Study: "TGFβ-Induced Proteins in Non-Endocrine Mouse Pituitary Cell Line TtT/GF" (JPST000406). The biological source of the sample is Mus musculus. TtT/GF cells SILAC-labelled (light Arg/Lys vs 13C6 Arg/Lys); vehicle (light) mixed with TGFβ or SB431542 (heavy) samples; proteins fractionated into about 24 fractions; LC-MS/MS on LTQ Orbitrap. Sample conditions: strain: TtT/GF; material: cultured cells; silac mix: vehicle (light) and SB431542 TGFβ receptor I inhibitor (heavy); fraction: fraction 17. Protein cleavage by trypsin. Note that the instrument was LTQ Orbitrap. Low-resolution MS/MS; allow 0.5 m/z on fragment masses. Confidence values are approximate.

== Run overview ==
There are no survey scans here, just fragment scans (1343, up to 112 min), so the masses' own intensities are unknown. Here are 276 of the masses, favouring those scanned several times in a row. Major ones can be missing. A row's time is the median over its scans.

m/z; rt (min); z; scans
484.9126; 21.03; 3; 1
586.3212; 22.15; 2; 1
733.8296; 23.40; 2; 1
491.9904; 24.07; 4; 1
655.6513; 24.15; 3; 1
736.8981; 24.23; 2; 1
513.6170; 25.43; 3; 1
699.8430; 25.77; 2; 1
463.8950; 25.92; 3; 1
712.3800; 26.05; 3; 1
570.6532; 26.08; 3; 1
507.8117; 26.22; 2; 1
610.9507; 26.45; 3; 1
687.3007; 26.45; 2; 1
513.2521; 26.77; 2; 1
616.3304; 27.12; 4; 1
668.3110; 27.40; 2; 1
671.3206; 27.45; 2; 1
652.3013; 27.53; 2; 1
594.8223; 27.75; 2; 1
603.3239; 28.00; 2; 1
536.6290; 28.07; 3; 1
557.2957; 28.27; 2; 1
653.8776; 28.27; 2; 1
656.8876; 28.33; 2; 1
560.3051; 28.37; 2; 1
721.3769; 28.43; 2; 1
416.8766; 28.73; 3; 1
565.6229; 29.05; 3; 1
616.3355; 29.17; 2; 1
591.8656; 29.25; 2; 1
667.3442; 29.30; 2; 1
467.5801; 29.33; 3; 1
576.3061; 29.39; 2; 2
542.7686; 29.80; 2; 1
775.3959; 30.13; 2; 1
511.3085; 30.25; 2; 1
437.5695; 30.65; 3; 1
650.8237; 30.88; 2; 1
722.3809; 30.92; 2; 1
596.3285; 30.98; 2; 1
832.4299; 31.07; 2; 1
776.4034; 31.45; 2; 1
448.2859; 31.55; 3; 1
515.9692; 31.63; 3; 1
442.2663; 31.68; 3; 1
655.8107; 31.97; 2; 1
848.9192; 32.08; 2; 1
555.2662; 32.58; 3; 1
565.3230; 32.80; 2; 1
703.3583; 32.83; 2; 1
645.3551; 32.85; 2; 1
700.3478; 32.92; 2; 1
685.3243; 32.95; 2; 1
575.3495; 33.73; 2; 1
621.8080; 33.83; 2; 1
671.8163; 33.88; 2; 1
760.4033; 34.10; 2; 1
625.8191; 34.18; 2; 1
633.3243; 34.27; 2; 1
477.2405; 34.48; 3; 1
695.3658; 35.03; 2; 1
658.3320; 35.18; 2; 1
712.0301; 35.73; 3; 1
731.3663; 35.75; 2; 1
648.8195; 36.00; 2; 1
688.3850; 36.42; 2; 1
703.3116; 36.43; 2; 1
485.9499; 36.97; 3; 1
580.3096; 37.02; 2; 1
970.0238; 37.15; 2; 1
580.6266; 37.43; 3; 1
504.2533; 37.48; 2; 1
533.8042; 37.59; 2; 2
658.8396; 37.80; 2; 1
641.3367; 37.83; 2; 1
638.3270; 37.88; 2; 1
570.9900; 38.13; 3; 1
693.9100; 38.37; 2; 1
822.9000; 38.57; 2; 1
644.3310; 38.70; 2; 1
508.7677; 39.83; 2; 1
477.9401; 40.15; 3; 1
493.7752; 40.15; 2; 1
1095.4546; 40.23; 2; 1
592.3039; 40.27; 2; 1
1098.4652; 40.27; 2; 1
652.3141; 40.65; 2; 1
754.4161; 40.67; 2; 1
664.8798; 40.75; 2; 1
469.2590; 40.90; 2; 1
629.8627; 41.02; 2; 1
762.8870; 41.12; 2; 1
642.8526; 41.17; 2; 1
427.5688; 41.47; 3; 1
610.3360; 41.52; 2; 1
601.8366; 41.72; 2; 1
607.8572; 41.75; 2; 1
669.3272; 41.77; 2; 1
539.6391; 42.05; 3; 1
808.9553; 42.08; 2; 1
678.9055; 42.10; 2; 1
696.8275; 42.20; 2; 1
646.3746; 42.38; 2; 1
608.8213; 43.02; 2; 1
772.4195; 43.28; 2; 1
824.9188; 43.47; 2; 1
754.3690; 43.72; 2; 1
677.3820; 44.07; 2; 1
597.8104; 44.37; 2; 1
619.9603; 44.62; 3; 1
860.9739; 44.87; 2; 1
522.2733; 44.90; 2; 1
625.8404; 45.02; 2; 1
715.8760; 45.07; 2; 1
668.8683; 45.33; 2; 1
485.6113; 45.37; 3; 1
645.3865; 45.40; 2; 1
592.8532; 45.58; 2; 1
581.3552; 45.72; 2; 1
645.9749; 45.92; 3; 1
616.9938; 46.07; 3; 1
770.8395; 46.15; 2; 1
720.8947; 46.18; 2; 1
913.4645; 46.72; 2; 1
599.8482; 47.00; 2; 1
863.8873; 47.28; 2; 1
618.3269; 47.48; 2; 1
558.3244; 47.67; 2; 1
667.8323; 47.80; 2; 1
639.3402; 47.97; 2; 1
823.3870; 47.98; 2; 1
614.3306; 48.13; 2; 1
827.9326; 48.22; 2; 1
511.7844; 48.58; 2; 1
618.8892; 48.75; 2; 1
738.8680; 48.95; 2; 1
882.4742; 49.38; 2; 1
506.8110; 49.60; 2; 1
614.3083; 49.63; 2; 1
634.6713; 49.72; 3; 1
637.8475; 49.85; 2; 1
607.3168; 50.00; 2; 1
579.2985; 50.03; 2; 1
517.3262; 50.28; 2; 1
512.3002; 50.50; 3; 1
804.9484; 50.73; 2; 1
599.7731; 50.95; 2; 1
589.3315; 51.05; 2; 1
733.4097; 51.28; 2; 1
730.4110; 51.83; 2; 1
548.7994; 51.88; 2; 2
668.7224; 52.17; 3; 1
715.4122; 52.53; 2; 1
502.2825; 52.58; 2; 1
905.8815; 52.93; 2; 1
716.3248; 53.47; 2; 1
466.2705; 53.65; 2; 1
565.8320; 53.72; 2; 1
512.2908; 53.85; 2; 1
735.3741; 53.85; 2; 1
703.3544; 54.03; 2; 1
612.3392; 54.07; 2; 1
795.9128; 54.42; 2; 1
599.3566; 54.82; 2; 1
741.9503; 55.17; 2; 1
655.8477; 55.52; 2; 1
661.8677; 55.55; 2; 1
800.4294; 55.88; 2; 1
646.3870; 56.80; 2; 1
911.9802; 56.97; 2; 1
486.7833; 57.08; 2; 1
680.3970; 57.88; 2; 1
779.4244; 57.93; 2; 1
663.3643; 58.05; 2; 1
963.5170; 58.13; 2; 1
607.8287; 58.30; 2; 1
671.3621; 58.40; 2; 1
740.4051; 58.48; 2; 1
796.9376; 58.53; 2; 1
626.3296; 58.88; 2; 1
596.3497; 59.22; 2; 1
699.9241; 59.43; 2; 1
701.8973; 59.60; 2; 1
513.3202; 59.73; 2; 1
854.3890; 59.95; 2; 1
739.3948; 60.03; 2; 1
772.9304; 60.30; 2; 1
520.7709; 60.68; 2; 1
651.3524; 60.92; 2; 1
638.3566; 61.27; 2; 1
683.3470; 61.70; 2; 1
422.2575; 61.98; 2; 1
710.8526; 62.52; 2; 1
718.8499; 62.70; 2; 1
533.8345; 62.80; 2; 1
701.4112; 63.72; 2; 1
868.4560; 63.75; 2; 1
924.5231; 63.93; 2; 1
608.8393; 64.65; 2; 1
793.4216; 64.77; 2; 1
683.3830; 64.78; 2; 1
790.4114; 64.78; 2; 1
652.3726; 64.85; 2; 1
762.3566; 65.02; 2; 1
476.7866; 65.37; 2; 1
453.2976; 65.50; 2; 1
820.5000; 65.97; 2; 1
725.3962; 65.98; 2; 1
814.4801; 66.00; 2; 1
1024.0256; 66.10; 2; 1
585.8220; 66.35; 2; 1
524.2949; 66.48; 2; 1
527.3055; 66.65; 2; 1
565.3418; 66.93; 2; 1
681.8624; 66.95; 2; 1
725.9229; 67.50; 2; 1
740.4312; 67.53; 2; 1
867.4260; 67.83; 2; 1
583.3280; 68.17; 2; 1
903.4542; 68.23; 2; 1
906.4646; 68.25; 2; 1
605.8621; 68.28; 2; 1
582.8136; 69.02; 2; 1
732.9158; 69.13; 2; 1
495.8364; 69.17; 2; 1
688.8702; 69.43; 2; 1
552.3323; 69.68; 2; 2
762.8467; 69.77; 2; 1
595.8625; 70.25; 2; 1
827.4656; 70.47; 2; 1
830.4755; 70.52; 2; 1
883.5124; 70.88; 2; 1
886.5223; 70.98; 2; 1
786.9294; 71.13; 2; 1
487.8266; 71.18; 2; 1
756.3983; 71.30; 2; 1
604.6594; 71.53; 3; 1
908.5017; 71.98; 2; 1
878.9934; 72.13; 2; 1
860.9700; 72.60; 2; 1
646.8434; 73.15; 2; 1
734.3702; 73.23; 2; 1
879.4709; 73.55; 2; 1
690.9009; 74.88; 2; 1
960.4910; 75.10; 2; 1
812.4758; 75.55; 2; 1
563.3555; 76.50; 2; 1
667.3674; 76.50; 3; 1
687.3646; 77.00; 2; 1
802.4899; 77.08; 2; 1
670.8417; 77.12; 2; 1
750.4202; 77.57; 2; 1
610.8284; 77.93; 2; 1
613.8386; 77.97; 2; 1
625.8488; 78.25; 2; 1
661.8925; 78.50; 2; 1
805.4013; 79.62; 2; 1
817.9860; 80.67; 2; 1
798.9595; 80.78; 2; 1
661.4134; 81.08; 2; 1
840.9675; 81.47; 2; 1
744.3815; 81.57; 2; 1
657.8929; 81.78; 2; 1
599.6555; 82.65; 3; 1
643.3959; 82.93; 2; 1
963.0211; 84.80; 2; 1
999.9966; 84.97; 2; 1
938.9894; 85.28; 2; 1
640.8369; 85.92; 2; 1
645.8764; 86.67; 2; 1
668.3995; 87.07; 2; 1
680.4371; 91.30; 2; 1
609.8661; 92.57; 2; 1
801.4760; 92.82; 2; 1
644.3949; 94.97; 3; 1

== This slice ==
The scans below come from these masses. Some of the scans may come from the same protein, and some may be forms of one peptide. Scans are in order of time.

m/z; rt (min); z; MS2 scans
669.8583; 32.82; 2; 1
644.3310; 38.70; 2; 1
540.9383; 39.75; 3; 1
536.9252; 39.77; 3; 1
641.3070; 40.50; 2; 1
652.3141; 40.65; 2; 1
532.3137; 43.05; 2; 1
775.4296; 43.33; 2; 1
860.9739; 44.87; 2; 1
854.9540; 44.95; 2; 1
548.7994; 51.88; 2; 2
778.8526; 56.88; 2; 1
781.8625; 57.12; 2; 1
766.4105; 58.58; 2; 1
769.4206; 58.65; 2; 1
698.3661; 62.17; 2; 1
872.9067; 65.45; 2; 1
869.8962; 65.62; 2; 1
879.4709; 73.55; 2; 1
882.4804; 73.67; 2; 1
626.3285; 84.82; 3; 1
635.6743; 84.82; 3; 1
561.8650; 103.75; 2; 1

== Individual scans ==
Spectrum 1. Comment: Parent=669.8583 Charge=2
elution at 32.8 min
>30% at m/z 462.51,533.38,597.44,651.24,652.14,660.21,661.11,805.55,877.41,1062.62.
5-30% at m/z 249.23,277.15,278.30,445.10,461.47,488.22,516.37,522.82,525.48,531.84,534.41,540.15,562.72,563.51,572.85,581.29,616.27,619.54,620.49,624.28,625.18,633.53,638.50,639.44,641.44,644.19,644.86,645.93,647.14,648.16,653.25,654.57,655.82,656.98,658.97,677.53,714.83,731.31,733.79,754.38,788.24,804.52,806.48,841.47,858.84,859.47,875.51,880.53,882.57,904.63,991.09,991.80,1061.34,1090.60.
Fragment matches: 249.23 is a_2+ | 277.15 is b_2+ | 462.51 is y_4+ | 516.37 is b_5-H2O+ or y_5-NH3+ | 531.84 is y_11++ | 533.38 is y_5+ | 620.49 is y_6+ | 677.53 is y_7+ | 805.55 is y_8+ | 859.47 is b_9-H2O+ | 877.41 is b_9+ | 904.63 is y_9+ | 991.80 is y_10+ | 1062.62 is y_11+
Peptide matches: {"YIASVQGSAPSPR[+6.0201]": "secure"}
Protein: E3 SUMO-protein ligase RanBP2 (Ranbp2, Q9ERU9)

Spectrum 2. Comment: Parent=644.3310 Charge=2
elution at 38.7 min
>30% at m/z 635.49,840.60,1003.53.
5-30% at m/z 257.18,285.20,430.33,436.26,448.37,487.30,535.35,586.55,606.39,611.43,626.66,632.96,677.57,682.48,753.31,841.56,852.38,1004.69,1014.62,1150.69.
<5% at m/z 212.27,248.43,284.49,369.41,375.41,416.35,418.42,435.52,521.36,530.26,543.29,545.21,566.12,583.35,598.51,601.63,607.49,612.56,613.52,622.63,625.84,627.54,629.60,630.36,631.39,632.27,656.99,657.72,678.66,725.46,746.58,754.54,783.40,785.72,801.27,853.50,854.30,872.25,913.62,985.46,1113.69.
Fragment matches: 257.18 is a_2+ | 285.20 is b_2+ | 430.33 is b_3-H2O+ | 436.26 is y_4+ | 448.37 is b_3+ | 535.35 is y_5+ | 583.35 is a_4+ | 606.39 is y_6+ | 607.49 is y_6+ M+1 | 611.43 is b_4+ | 612.56 is b_4+ M+1 | 635.49 is precursor-H2O++ | 677.57 is y_7+ | 678.66 is y_7+ M+1 | 682.48 is b_5+ | 753.31 is b_6+ | 840.60 is y_8+ | 841.56 is y_8+ M+1 | 852.38 is b_7+ | 853.50 is b_7+ M+1 | 1003.53 is y_9+ | 1004.69 is y_9+ M+1 | 1150.69 is y_10+
Peptide matches: {"HFYYAAVPSAR[+6.0201]": "secure"}
Protein: Polypeptide N-acetylgalactosaminyltransferase 2 (Galnt2, Q6PB93)

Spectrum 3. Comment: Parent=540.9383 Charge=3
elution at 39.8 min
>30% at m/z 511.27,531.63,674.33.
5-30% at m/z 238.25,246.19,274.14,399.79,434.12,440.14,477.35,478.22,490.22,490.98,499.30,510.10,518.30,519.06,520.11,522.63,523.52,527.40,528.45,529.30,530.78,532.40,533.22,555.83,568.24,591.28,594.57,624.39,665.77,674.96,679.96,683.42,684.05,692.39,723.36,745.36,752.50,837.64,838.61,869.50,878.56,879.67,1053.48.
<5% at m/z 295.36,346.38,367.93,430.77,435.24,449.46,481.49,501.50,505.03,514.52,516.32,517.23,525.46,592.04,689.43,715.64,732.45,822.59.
Fragment matches: 238.25 is y_2+ | 246.19 is a_2+ | 274.14 is b_2+ | 434.12 is b_3+ | 440.14 is y_4+ | 490.22 is b_8-H2O++ | 499.30 is b_8++ | 511.27 is y_5+ | 518.30 is y_10-H2O++ | 527.40 is y_10++ | 555.83 is b_9++ | 568.24 is b_4+ | 591.28 is b_10++ | 594.57 is y_11++ | 624.39 is y_6+ | 674.33 is y_12++ | 683.42 is b_12-H2O++ | 692.39 is b_12++ | 752.50 is y_7+ | 869.50 is b_7+ | 1053.48 is y_10+
Peptide matches: {"C[+57.0215]IC[+57.0215]K[+6.0201]PGFQLASDGR[+6.0201]": "secure"}
Protein: Fibrillin-1 (Fbn1, Q61554)

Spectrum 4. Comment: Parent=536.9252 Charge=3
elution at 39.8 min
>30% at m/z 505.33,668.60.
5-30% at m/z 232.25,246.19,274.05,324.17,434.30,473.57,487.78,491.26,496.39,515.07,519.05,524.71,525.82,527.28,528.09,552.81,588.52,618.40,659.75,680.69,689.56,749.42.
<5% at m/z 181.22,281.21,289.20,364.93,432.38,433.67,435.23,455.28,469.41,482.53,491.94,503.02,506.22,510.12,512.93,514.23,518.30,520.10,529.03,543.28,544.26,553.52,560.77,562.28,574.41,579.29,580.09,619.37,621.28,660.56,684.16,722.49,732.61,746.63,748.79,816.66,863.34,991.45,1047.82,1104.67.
Fragment matches: 232.25 is y_2+ | 246.19 is a_2+ | 432.38 is b_7++ | 434.30 is y_4+ | 435.23 is y_4+ M+1 | 496.39 is b_8++ | 505.33 is y_5+ | 506.22 is y_5+ M+1 | 524.71 is y_10++ | 552.81 is b_9++ | 562.28 is b_4+ | 588.52 is y_11++ or b_10++ | 618.40 is y_6+ | 619.37 is y_6+ M+1 | 668.60 is y_12++ | 680.69 is b_12-H2O++ | 689.56 is b_12++ | 991.45 is b_8+ | 1104.67 is b_9+
Peptide matches: {"C[+57.0215]IC[+57.0215]KPGFQLASDGR": "secure"}
Protein: Fibrillin-1 (Fbn1, Q61554)

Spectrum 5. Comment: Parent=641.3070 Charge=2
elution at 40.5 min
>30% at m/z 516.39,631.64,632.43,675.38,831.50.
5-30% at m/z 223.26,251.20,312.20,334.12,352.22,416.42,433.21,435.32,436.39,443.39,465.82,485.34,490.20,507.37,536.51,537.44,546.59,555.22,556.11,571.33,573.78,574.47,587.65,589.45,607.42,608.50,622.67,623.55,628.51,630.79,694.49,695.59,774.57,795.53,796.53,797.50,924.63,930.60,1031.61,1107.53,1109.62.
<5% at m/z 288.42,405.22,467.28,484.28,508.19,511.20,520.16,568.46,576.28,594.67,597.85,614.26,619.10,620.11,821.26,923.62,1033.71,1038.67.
Fragment matches: 223.26 is a_2+ | 251.20 is b_2+ | 312.20 is y_2+ | 334.12 is b_3-H2O+ | 352.22 is b_3+ | 416.42 is y_7++ | 433.21 is b_4-H2O+ | 443.39 is y_3+ | 465.82 is y_8++ | 507.37 is y_9-H2O++ | 516.39 is y_9++ | 574.47 is y_4+ | 589.45 is b_6-H2O+ | 607.42 is b_6+ | 632.43 is precursor-H2O++ | 675.38 is y_5+ | 774.57 is y_6+ | 831.50 is y_7+ | 930.60 is y_8+ | 1031.61 is y_9+ | 1107.53 is b_10+
Peptide matches: {"SYTVGVTMMHR": "secure"}
Protein: Serpin H1 (Serpinh1, P19324)

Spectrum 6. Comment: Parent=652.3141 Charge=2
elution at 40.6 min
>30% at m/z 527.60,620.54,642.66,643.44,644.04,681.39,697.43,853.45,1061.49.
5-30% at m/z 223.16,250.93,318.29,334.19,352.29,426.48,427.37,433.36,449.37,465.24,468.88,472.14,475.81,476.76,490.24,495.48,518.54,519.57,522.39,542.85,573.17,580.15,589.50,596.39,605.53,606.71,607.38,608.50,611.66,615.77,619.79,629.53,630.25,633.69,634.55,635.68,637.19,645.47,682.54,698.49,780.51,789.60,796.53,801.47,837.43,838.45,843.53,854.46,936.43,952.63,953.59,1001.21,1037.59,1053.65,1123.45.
Compared with scan 5, the neutral mass is about 22.01 Da heavier. Shared peaks include scan 5's b_3+ and b_6+. Moved by the same mass: that scan's y_4+ to 596.39, y_5+ to 697.43, y_6+ to 796.53, y_7+ to 853.45, y_8+ to 952.63.
Fragment matches: 223.16 is a_2+ | 318.29 is y_2+ | 334.19 is b_3-H2O+ | 352.29 is b_3+ | 433.36 is b_4-H2O+ | 449.37 is y_3+ | 476.76 is y_8++ | 490.24 is b_5-H2O+ | 518.54 is y_9-H2O++ | 527.60 is y_9++ | 589.50 is b_6-H2O+ | 596.39 is y_4+ | 607.38 is b_6+ | 697.43 is y_5+ | 698.49 is y_5+ M+1 | 796.53 is y_6+ | 837.43 is b_8-H2O+ | 838.45 is b_8-H2O+ M+1 | 853.45 is y_7+ | 854.46 is y_7+ M+1 | 952.63 is y_8+ | 953.59 is y_8+ M+1 | 1053.65 is y_9+ | 1123.45 is b_10+
Peptide matches: {"SYTVGVTM[+15.9949]MHR[+6.0201]": "favoured", "SYTVGVTMM[+15.9949]HR[+6.0201]": "outside chance"}
The fragments leave the site open.
Protein: Serpin H1 (Serpinh1, P19324)

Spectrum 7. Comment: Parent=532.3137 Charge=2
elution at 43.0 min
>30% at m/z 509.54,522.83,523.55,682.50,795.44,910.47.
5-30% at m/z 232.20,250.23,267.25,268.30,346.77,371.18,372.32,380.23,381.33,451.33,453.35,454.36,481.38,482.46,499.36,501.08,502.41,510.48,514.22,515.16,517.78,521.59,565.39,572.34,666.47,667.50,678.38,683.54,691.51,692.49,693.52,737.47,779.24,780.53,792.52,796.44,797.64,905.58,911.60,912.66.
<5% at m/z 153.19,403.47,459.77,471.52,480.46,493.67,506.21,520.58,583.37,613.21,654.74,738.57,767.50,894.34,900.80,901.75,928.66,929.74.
Fragment matches: 153.19 is y_1+ | 381.33 is y_3+ | 481.38 is b_4-H2O+ | 499.36 is b_4+ | 523.55 is precursor-H2O++ | 565.39 is y_5+ | 666.47 is b_6-NH3+
Peptide matches: {"SR[+6.0201]R[+6.0201]SSPMPK[+6.0201]": "favoured"}
Protein: Lysine (K)-specific methyltransferase 2E (Kmt2e, A0A0G2JDX7), if the peptide is right

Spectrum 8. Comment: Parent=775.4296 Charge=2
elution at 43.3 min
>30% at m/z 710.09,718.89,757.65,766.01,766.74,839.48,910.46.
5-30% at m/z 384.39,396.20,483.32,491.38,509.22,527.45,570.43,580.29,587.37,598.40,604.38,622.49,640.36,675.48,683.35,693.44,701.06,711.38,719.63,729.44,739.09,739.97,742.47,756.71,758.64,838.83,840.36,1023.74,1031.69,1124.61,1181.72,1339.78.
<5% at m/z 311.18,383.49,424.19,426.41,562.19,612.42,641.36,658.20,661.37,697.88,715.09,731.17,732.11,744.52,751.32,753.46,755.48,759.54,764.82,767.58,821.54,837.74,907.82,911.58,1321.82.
Fragment matches: 483.32 is y_5+ | 509.22 is b_6-H2O+ | 570.43 is y_6+ | 612.42 is a_7+ | 622.49 is b_7-H2O+ | 640.36 is b_7+ | 641.36 is y_7+ | 693.44 is b_8-H2O+ | 710.09 is y_16-H2O++ | 711.38 is b_8+ | 718.89 is y_16++ | 742.47 is y_8+ | 766.74 is precursor-H2O++ | 821.54 is y_9-H2O+ | 839.48 is y_9+ | 840.36 is y_9+ M+1 | 910.46 is y_10+ | 911.58 is y_10+ M+1 | 1023.74 is y_11+ | 1124.61 is y_12+ | 1181.72 is y_13+ | 1339.78 is y_15+
Peptide matches: {"IPGTGTLAPTASVSGSK[+6.0201]": "secure"}
Protein: Reticulon-2 (Rtn2, O70622)

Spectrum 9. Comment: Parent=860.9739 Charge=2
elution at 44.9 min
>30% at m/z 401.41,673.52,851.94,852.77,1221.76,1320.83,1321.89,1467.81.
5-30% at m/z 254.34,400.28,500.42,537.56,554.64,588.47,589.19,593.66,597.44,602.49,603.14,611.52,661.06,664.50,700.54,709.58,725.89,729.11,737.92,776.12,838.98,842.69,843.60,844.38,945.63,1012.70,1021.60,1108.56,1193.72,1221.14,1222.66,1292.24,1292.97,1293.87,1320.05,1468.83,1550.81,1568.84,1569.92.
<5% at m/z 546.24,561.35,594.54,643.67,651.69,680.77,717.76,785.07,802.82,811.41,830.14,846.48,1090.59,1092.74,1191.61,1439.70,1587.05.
Fragment matches: 254.34 is y_2+ | 401.41 is y_3+ | 500.42 is y_4+ | 611.52 is b_11++ | 661.06 is b_12++ | 673.52 is y_12++ | 700.54 is y_6+ | 709.58 is b_6+ | 737.92 is y_13++ | 776.12 is b_14-H2O++ | 851.94 is precursor-H2O++ | 1012.70 is y_9+ | 1021.60 is b_9+ | 1090.59 is b_10-H2O+ | 1108.56 is b_10+ | 1193.72 is a_11+ | 1221.76 is b_11+ | 1222.66 is b_11+ M+1 | 1320.83 is b_12+ | 1321.89 is b_12+ M+1 | 1467.81 is b_13+ | 1468.83 is b_13+ M+1 | 1550.81 is b_14-H2O+ | 1568.84 is b_14+ | 1569.92 is b_14+ M+1
Peptide matches: {"VFEGNR[+6.0201]PTNSIVFTK[+6.0201]": "secure"}
Protein: Glucose-6-phosphate isomerase (Gpi, P06745)

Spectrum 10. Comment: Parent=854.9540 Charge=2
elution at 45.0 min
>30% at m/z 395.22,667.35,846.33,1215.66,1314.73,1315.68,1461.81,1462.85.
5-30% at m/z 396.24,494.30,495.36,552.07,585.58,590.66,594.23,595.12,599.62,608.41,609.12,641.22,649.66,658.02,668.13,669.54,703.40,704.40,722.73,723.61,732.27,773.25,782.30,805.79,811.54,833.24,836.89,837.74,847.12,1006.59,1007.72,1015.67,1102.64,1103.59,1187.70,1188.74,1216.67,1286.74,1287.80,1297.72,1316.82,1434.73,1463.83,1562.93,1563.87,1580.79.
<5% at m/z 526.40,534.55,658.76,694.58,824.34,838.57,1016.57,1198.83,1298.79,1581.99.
Fragment matches: 395.22 is y_3+ | 396.24 is y_3+ M+1 | 494.30 is y_4+ | 495.36 is y_4+ M+1 | 552.07 is b_10++ | 658.02 is b_12++ | 667.35 is y_12++ | 694.58 is y_6+ | 703.40 is b_6+ | 704.40 is b_6+ M+1 | 732.27 is y_13++ | 846.33 is precursor-H2O++ | 1006.59 is y_9+ | 1007.72 is y_9+ M+1 | 1015.67 is b_9+ | 1016.57 is b_9+ M+1 | 1102.64 is b_10+ | 1103.59 is b_10+ M+1 | 1187.70 is a_11+ | 1215.66 is b_11+ | 1216.67 is b_11+ M+1 | 1286.74 is a_12+ | 1297.72 is b_12-NH3+ | 1298.79 is b_12-NH3+ M+1 | 1314.73 is b_12+ | 1315.68 is b_12+ M+1 | 1461.81 is b_13+ | 1462.85 is y_13+ | 1463.83 is y_13+ M+1 | 1562.93 is b_14+ | 1563.87 is b_14+ M+1
Peptide matches: {"VFEGNRPTNSIVFTK": "secure"}
Protein: Glucose-6-phosphate isomerase (Gpi, P06745)

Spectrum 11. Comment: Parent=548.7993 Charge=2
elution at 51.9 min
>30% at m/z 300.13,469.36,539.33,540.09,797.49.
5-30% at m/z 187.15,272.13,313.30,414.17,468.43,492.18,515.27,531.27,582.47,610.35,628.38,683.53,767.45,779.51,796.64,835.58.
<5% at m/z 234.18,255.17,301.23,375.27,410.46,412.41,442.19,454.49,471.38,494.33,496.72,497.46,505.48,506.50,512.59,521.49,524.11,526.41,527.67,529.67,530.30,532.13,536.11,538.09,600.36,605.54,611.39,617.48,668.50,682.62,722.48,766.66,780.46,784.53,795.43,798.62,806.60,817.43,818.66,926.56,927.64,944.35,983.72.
Fragment matches: 272.13 is a_2+ | 300.13 is b_2+ | 313.30 is y_2+ | 412.41 is y_3+ | 414.17 is b_3+ | 469.36 is y_4+ | 492.18 is y_8++ | 497.46 is b_4-H2O+ | 515.27 is b_4+ | 540.09 is precursor-H2O++ | 582.47 is y_5+ | 610.35 is b_5-H2O+ | 628.38 is b_5+ | 683.53 is y_6+ | 767.45 is b_7-NH3+ | 779.51 is y_7-H2O+ | 784.53 is b_7+ | 797.49 is y_7+ | 798.62 is y_7+ M+1 | 926.56 is b_8-H2O+ | 927.64 is b_8-NH3+ | 983.72 is y_8+
Peptide matches: {"LWNTLGVC[+57.0215]K[+6.0201]": "secure"}
Protein: Small ribosomal subunit protein RACK1 (Rack1, P68040)

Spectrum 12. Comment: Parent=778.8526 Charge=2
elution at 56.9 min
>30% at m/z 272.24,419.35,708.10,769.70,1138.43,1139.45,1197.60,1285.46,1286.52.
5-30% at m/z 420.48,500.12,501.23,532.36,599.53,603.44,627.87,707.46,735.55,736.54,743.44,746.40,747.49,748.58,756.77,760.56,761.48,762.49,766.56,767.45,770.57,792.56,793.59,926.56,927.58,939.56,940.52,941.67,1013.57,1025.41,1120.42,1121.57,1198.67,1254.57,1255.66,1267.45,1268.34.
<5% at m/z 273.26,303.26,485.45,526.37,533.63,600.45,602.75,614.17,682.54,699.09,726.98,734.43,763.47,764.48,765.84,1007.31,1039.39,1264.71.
Fragment matches: 272.24 is y_2+ | 303.26 is b_3+ | 419.35 is y_3+ | 420.48 is y_3+ M+1 | 526.37 is b_6-H2O+ | 532.36 is y_4+ | 599.53 is y_10++ | 603.44 is y_5+ | 627.87 is y_11++ | 708.10 is y_12++ | 743.44 is y_13++ | 766.56 is y_6+ | 769.70 is precursor-H2O++ | 926.56 is y_7+ | 927.58 is y_7+ M+1 | 1007.31 is b_10-H2O+ | 1013.57 is y_8+ | 1025.41 is b_10+ | 1120.42 is b_11-H2O+ | 1121.57 is b_11-H2O+ M+1 | 1138.43 is b_11+ | 1139.45 is b_11+ M+1 | 1197.60 is y_10+ | 1198.67 is y_10+ M+1 | 1254.57 is y_11+ | 1255.66 is y_11+ M+1 | 1267.45 is b_12-H2O+ | 1268.34 is b_12-H2O+ M+1 | 1285.46 is b_12+ | 1286.52 is b_12+ M+1
Peptide matches: {"AAC[+57.0215]GPSSC[+57.0215]YALFPR": "secure"}
Protein: Endosialin (Cd248, Q91V98)

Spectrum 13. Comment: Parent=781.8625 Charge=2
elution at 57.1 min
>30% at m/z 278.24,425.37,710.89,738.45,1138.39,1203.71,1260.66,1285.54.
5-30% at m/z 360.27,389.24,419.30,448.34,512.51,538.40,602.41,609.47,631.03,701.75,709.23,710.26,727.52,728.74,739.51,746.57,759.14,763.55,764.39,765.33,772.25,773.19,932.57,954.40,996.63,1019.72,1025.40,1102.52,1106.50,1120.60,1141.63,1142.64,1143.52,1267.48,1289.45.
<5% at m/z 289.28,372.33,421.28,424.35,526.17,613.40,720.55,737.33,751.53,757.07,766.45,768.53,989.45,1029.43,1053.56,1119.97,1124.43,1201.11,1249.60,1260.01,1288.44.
Against scan 12, this peptide measures about 6.02 Da heavier. Recurring here: that scan's b_10+, b_11+ and b_12+. Moved by the same mass: that scan's y_2+ to 278.24, y_3+ to 425.37, y_4+ to 538.40, y_5+ to 609.47, y_7+ to 932.57.
Fragment matches: 278.24 is y_2+ | 360.27 is b_4+ | 425.37 is y_3+ | 526.17 is b_6-H2O+ | 538.40 is y_4+ | 602.41 is y_10++ | 609.47 is y_5+ | 613.40 is b_7-H2O+ | 631.03 is y_11++ | 710.89 is y_12++ | 746.57 is y_13++ | 932.57 is y_7+ | 954.40 is b_9+ | 1019.72 is y_8+ | 1025.40 is b_10+ | 1106.50 is y_9+ | 1120.60 is b_11-H2O+ | 1138.39 is b_11+ | 1203.71 is y_10+ | 1260.66 is y_11+ | 1267.48 is b_12-H2O+ | 1285.54 is b_12+
Peptide matches: {"AAC[+57.0215]GPSSC[+57.0215]YALFPR[+6.0201]": "secure"}
Protein: Endosialin (Cd248, Q91V98)

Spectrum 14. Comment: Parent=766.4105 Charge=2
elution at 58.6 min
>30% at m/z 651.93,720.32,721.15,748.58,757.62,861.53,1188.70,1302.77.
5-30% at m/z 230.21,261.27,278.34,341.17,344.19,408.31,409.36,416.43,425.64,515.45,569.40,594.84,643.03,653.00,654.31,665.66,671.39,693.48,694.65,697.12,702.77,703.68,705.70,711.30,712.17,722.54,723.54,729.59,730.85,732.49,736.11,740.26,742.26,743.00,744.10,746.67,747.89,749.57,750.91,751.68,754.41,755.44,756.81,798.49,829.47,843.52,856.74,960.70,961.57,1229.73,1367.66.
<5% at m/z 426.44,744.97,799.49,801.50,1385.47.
Fragment matches: 230.21 is b_2+ | 344.19 is b_3+ | 416.43 is y_4+ | 515.45 is y_5+ | 594.84 is y_12++ | 643.03 is y_13-H2O++ | 651.93 is y_13++ | 654.31 is b_6-NH3+ | 671.39 is b_6+ | 754.41 is b_7-H2O+ | 757.62 is precursor-H2O++ | 801.50 is a_8+ | 829.47 is b_8+ | 843.52 is y_9-H2O+ | 861.53 is y_9+ | 960.70 is y_10+ | 961.57 is y_10+ M+1 | 1188.70 is y_12+ | 1229.73 is b_12+ | 1302.77 is y_13+ | 1367.66 is b_14-H2O+
Peptide matches: {"TQNPMVTGTSVLGVK": "secure"}
Protein: Proteasome subunit beta type-4 (Psmb4, P99026)

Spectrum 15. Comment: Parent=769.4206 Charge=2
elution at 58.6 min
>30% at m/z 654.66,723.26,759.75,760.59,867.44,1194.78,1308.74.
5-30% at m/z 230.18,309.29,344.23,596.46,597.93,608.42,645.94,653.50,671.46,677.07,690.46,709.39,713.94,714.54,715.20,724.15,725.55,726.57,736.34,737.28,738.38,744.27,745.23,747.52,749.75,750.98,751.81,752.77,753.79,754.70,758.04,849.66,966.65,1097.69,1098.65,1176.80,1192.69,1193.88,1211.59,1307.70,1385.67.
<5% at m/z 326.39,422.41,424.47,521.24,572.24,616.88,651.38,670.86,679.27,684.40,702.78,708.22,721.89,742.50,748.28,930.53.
Relative to scan 14, this peptide measures about 6.02 Da heavier. Shared peaks include that scan's b_2+, b_3+ and b_6+. Shifted by that mass, divided by the ion's charge: that scan's y_4+ to 422.41, y_9+ to 867.44, y_10+ to 966.65, y_12+ to 1194.78, y_12++ to 597.93.
Fragment matches: 230.18 is b_2+ | 309.29 is y_3+ | 344.23 is b_3+ | 422.41 is y_4+ | 572.24 is b_5+ | 597.93 is y_12++ | 608.42 is y_6+ | 645.94 is y_13-H2O++ | 653.50 is b_6-H2O+ | 654.66 is y_13++ | 671.46 is b_6+ | 709.39 is y_7+ | 849.66 is y_9-H2O+ | 867.44 is y_9+ | 930.53 is b_9+ | 966.65 is y_10+ | 1097.69 is y_11+ | 1098.65 is b_11-H2O+ | 1176.80 is y_12-H2O+ | 1194.78 is y_12+ | 1211.59 is b_12-H2O+ | 1308.74 is y_13+ | 1385.67 is b_14+
Peptide matches: {"TQNPMVTGTSVLGVK[+6.0201]": "secure"}
Protein: Proteasome subunit beta type-4 (Psmb4, P99026)

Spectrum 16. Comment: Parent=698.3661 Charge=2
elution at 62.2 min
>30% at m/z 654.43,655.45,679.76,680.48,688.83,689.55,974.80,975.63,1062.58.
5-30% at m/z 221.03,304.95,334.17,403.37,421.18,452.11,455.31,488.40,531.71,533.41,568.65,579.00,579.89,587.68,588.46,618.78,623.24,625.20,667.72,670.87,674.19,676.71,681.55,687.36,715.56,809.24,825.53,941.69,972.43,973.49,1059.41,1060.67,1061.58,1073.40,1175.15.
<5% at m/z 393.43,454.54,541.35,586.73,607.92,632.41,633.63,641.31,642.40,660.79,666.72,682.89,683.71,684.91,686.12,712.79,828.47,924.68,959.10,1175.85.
Fragment matches: 221.03 is b_2+ | 334.17 is b_3+ | 393.43 is a_4+ | 403.37 is b_4-H2O+ | 421.18 is b_4+ | 455.31 is y_4+ | 488.40 is y_8++ | 531.71 is y_9++ | 568.65 is y_5+ | 588.46 is y_10++ | 689.55 is precursor-H2O++ | 715.56 is y_6+ | 828.47 is b_7+ | 941.69 is b_8+ | 975.63 is y_8+ | 1062.58 is y_9+ | 1175.85 is y_10+
Peptide matches: {"GYISPYFINTSK[+6.0201]": "secure"}
Protein: 60 kDa heat shock protein, mitochondrial (Hspd1, P63038)

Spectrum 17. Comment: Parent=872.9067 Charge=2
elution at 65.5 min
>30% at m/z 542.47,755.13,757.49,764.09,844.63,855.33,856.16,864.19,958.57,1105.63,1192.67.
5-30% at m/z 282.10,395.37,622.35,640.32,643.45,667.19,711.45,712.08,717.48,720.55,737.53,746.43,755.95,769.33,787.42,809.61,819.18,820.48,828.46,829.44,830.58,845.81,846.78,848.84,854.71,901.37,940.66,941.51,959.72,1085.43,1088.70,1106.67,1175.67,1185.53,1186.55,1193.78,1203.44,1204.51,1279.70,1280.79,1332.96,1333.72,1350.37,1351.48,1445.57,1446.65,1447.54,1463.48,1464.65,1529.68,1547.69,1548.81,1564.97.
Fragment matches: 282.10 is y_2+ | 395.37 is y_3+ | 542.47 is y_4+ | 622.35 is b_6-H2O+ | 640.32 is b_6+ | 643.45 is y_5+ | 711.45 is y_12-H2O++ | 720.55 is y_12++ | 755.13 is y_13-H2O++ | 757.49 is y_6+ | 764.09 is y_13++ | 769.33 is b_7-H2O+ | 787.42 is b_7+ | 828.46 is y_14-H2O++ | 844.63 is y_7+ | 845.81 is y_7+ M+1 | 864.19 is precursor-H2O++ | 901.37 is b_8+ | 941.51 is y_8-NH3+ | 958.57 is y_8+ | 959.72 is y_8+ M+1 | 1085.43 is b_10-NH3+ | 1088.70 is y_9-NH3+ | 1105.63 is y_9+ | 1106.67 is y_9+ M+1 | 1175.67 is y_10-NH3+ | 1185.53 is b_11-H2O+ | 1192.67 is y_10+ | 1193.78 is y_10+ M+1 | 1203.44 is b_11+ | 1204.51 is b_11+ M+1 | 1279.70 is y_11+ | 1280.79 is y_11+ M+1 | 1445.57 is b_13-H2O+ | 1446.65 is b_13-NH3+ | 1447.54 is b_13-NH3+ M+1 | 1547.69 is b_14-NH3+ | 1548.81 is b_14-NH3+ M+1
Peptide matches: {"AFSC[+57.0215]SSFNSNTFLTR[+6.0201]": "secure"}
Protein: Ran GTPase-activating protein 1 (Rangap1, P46061)

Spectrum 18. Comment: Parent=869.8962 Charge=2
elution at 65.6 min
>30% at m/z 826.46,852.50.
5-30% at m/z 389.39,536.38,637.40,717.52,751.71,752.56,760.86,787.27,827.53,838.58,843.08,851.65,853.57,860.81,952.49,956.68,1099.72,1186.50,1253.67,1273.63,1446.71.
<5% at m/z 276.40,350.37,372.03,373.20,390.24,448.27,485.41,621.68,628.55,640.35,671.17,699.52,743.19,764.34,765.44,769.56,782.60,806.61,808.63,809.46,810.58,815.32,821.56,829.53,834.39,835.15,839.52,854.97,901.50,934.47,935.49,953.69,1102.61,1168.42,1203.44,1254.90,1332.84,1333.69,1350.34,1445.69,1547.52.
Compared with scan 17, this peptide measures about 6.02 Da lighter. The peaks in common include scan 17's b_6+, b_7+, b_8+ and b_11+. Shifted by that mass: that scan's y_2+ to 276.40, y_3+ to 389.39, y_4+ to 536.38, y_5+ to 637.40, y_7+ to 838.58.
Fragment matches: 276.40 is y_2+ | 389.39 is y_3+ | 448.27 is b_4-H2O+ | 536.38 is y_4+ | 637.40 is y_5+ | 640.35 is b_6+ | 717.52 is y_12++ | 751.71 is y_6+ or y_13-H2O++ | 760.86 is y_13++ | 787.27 is b_7+ | 821.56 is y_7-NH3+ | 834.39 is y_14++ | 838.58 is y_7+ | 839.52 is y_7+ M+1 | 860.81 is precursor-H2O++ | 901.50 is b_8+ | 934.47 is y_8-H2O+ | 935.49 is y_8-NH3+ | 952.49 is y_8+ | 953.69 is y_8+ M+1 | 1099.72 is y_9+ | 1102.61 is b_10+ | 1186.50 is y_10+ or b_11-NH3+ | 1203.44 is b_11+ | 1273.63 is y_11+ | 1445.69 is b_13-H2O+ | 1446.71 is b_13-NH3+
Peptide matches: {"AFSC[+57.0215]SSFNSNTFLTR": "secure"}
Protein: Ran GTPase-activating protein 1 (Rangap1, P46061)

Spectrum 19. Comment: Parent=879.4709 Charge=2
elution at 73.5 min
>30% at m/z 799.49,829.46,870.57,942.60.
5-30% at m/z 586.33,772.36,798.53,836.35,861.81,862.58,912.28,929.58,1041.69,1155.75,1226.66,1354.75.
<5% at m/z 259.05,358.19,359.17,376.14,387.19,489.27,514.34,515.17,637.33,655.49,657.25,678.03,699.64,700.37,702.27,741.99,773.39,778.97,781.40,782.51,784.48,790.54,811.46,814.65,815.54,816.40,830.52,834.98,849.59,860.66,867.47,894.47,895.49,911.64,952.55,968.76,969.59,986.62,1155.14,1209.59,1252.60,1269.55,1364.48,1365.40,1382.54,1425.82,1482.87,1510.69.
Fragment matches: 358.19 is y_3-H2O+ | 387.19 is b_4-NH3+ | 489.27 is y_4+ | 514.34 is b_5-H2O+ | 515.17 is b_5-NH3+ | 586.33 is b_6-NH3+ | 772.36 is y_6+ | 773.39 is y_6+ M+1 | 798.53 is b_8-H2O+ | 799.49 is b_8-NH3+ | 811.46 is y_7-H2O+ | 815.54 is y_15++ | 816.40 is b_8+ | 829.46 is y_7+ | 830.52 is y_7+ M+1 | 870.57 is precursor-H2O++ | 911.64 is b_9-H2O+ | 912.28 is b_9-NH3+ | 929.58 is b_9+ | 942.60 is y_8+ | 986.62 is b_10+ | 1041.69 is y_9+ | 1155.75 is y_10+ | 1209.59 is y_11-NH3+ | 1226.66 is y_11+ | 1252.60 is b_12-NH3+ | 1269.55 is b_12+ | 1382.54 is b_13+ | 1510.69 is b_14+
Peptide matches: {"QFGAQANVIGPWIQTK": "secure"}
Protein: Alpha-actinin-1 (Actn1, Q7TPR4)

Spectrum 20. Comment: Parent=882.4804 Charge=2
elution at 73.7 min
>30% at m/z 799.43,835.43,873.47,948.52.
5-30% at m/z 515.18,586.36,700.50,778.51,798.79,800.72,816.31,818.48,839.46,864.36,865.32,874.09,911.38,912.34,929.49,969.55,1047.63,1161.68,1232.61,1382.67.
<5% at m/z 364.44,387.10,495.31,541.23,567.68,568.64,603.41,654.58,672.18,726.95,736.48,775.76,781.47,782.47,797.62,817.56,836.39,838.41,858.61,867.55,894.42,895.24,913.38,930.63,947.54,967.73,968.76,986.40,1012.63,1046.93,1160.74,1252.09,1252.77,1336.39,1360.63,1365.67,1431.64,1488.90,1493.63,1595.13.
Compared with scan 19, this peptide measures about 6.02 Da heavier. Shared peaks include that scan's b_8+, b_9+, b_10+ and b_13+. Shifted by that mass: scan 19's y_4+ to 495.31, y_6+ to 778.51, y_7+ to 835.43, y_8+ to 948.52, y_9+ to 1047.63.
Fragment matches: 387.10 is b_4-NH3+ | 495.31 is y_4+ | 515.18 is b_5-NH3+ | 586.36 is b_6-NH3+ | 778.51 is y_6+ | 799.43 is b_8-NH3+ | 816.31 is b_8+ | 818.48 is y_15++ or y_7-NH3+ | 835.43 is y_7+ | 836.39 is y_7+ M+1 | 873.47 is precursor-H2O++ | 911.38 is b_9-H2O+ | 912.34 is b_9-NH3+ | 913.38 is b_9-NH3+ M+1 | 929.49 is b_9+ | 948.52 is y_8+ | 969.55 is b_10-NH3+ | 986.40 is b_10+ | 1047.63 is y_9+ | 1161.68 is y_10+ | 1232.61 is y_11+ | 1365.67 is b_13-NH3+ | 1382.67 is b_13+ | 1488.90 is y_14+ | 1493.63 is b_14-NH3+
Peptide matches: {"QFGAQANVIGPWIQTK[+6.0201]": "secure"}
Protein: Alpha-actinin-1 (Actn1, Q7TPR4)

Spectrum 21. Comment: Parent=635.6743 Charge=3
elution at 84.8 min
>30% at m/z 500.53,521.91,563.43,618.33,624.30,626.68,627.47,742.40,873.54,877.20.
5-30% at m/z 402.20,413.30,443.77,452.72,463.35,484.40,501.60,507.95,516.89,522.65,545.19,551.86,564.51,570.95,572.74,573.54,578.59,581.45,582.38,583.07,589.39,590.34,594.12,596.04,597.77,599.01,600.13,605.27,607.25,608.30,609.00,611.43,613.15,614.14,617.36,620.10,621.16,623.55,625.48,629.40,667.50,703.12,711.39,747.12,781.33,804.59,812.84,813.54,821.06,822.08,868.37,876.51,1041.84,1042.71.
Fragment matches: 402.20 is b_8++ | 413.30 is y_3+ | 500.53 is y_4+ | 516.89 is b_10++ | 551.86 is y_9++ | 582.38 is b_11++ | 629.40 is y_5+ | 667.50 is y_11++ | 742.40 is y_6+ | 747.12 is b_14++ | 873.54 is y_7+ | 877.20 is b_16++
Peptide matches: {"AGK[+6.0201]PVIC[+57.0215]ATQMLESM[+15.9949]IK[+6.0201]": "secure"}
Protein: Pyruvate kinase PKM (Pkm, P52480)

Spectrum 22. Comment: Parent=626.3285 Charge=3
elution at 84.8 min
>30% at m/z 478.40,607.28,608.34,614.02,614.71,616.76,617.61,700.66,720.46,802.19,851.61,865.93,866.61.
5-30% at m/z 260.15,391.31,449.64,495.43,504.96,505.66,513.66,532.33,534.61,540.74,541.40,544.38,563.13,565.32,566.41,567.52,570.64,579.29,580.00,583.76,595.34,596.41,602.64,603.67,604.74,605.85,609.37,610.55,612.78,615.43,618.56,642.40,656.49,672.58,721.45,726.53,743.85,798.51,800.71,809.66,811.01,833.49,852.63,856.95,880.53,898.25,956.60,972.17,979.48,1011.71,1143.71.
Fragment matches: 260.15 is y_2+ | 391.31 is y_3+ | 449.64 is b_9++ | 478.40 is y_4+ | 504.96 is b_10-H2O++ | 540.74 is y_9++ | 566.41 is b_6+ | 579.29 is b_11++ | 607.28 is y_5+ | 656.49 is y_11++ | 700.66 is b_13++ | 720.46 is y_6+ | 721.45 is y_6+ M+1 | 726.53 is b_7+ | 743.85 is b_14++ | 809.66 is b_15++ | 811.01 is y_14++ | 833.49 is y_7-H2O+ | 851.61 is y_7+ | 852.63 is y_7+ M+1 | 865.93 is b_16++ | 880.53 is b_9-H2O+ | 979.48 is y_8+
Peptide matches: {"AGKPVIC[+57.0215]ATQMLESMIK": "secure"}
Protein: Pyruvate kinase PKM (Pkm, P52480)

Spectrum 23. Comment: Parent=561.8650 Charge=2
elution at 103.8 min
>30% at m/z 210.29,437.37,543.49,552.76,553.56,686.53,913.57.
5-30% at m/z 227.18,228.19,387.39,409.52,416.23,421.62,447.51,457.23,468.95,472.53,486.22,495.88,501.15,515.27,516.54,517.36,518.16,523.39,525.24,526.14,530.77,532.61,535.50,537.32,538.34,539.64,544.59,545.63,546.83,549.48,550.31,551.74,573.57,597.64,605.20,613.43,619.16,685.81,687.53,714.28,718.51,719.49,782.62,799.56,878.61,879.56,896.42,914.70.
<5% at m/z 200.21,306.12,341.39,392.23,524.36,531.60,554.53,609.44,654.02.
Fragment matches: 210.29 is y_2+ | 227.18 is b_2+ | 437.37 is b_4+ | 552.76 is precursor-H2O++ | 686.53 is y_6+ | 687.53 is y_6+ M+1 | 782.62 is b_7-NH3+ | 799.56 is b_7+ | 878.61 is y_8-H2O+ | 879.56 is y_8-NH3+ | 913.57 is b_8+ | 914.70 is b_8+ M+1
Peptide matches: {"LLLPK[+6.0201]EVNGK[+6.0201]": "favoured"}
Protein: Protein FAM193A (Fam193a, Q8CGI1), if the peptide is right

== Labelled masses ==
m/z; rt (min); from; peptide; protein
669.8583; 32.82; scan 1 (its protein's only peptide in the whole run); YIASVQGSAPSPR[+6.0201]; Ranbp2 (rests on one peptide)
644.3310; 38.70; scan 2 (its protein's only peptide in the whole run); HFYYAAVPSAR[+6.0201]; Galnt2 (rests on one peptide)
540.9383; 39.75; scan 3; C[+57.0215]IC[+57.0215]K[+6.0201]PGFQLASDGR[+6.0201]; Fbn1
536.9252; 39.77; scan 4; C[+57.0215]IC[+57.0215]KPGFQLASDGR; Fbn1
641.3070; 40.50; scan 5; SYTVGVTMMHR; Serpinh1
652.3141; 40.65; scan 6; SYTVGVTM[+15.9949]MHR[+6.0201] (site uncertain); Serpinh1
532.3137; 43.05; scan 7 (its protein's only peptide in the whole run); SR[+6.0201]R[+6.0201]SSPMPK[+6.0201] (uncertain); Kmt2e, if the peptide is right (rests on one peptide)
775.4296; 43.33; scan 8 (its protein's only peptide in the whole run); IPGTGTLAPTASVSGSK[+6.0201]; Rtn2 (rests on one peptide)
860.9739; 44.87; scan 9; VFEGNR[+6.0201]PTNSIVFTK[+6.0201]; Gpi
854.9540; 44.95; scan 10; VFEGNRPTNSIVFTK; Gpi
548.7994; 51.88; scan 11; LWNTLGVC[+57.0215]K[+6.0201]; Rack1
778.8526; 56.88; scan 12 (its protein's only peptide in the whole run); AAC[+57.0215]GPSSC[+57.0215]YALFPR; Cd248 (rests on one peptide)
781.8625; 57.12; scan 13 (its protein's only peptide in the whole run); AAC[+57.0215]GPSSC[+57.0215]YALFPR[+6.0201]; Cd248 (rests on one peptide)
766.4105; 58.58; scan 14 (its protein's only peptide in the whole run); TQNPMVTGTSVLGVK; Psmb4 (rests on one peptide)
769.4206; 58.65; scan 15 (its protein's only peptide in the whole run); TQNPMVTGTSVLGVK[+6.0201]; Psmb4 (rests on one peptide)
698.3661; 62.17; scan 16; GYISPYFINTSK[+6.0201]; Hspd1
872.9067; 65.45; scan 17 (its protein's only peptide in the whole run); AFSC[+57.0215]SSFNSNTFLTR[+6.0201]; Rangap1 (rests on one peptide)
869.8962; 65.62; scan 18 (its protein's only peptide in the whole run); AFSC[+57.0215]SSFNSNTFLTR; Rangap1 (rests on one peptide)
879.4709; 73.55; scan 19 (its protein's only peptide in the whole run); QFGAQANVIGPWIQTK; Actn1 (rests on one peptide)
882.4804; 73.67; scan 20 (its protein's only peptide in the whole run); QFGAQANVIGPWIQTK[+6.0201]; Actn1 (rests on one peptide)
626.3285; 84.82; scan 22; AGKPVIC[+57.0215]ATQMLESMIK; Pkm
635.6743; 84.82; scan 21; AGK[+6.0201]PVIC[+57.0215]ATQMLESM[+15.9949]IK[+6.0201]; Pkm
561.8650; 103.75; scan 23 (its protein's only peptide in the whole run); LLLPK[+6.0201]EVNGK[+6.0201] (uncertain); Fam193a, if the peptide is right (rests on one peptide)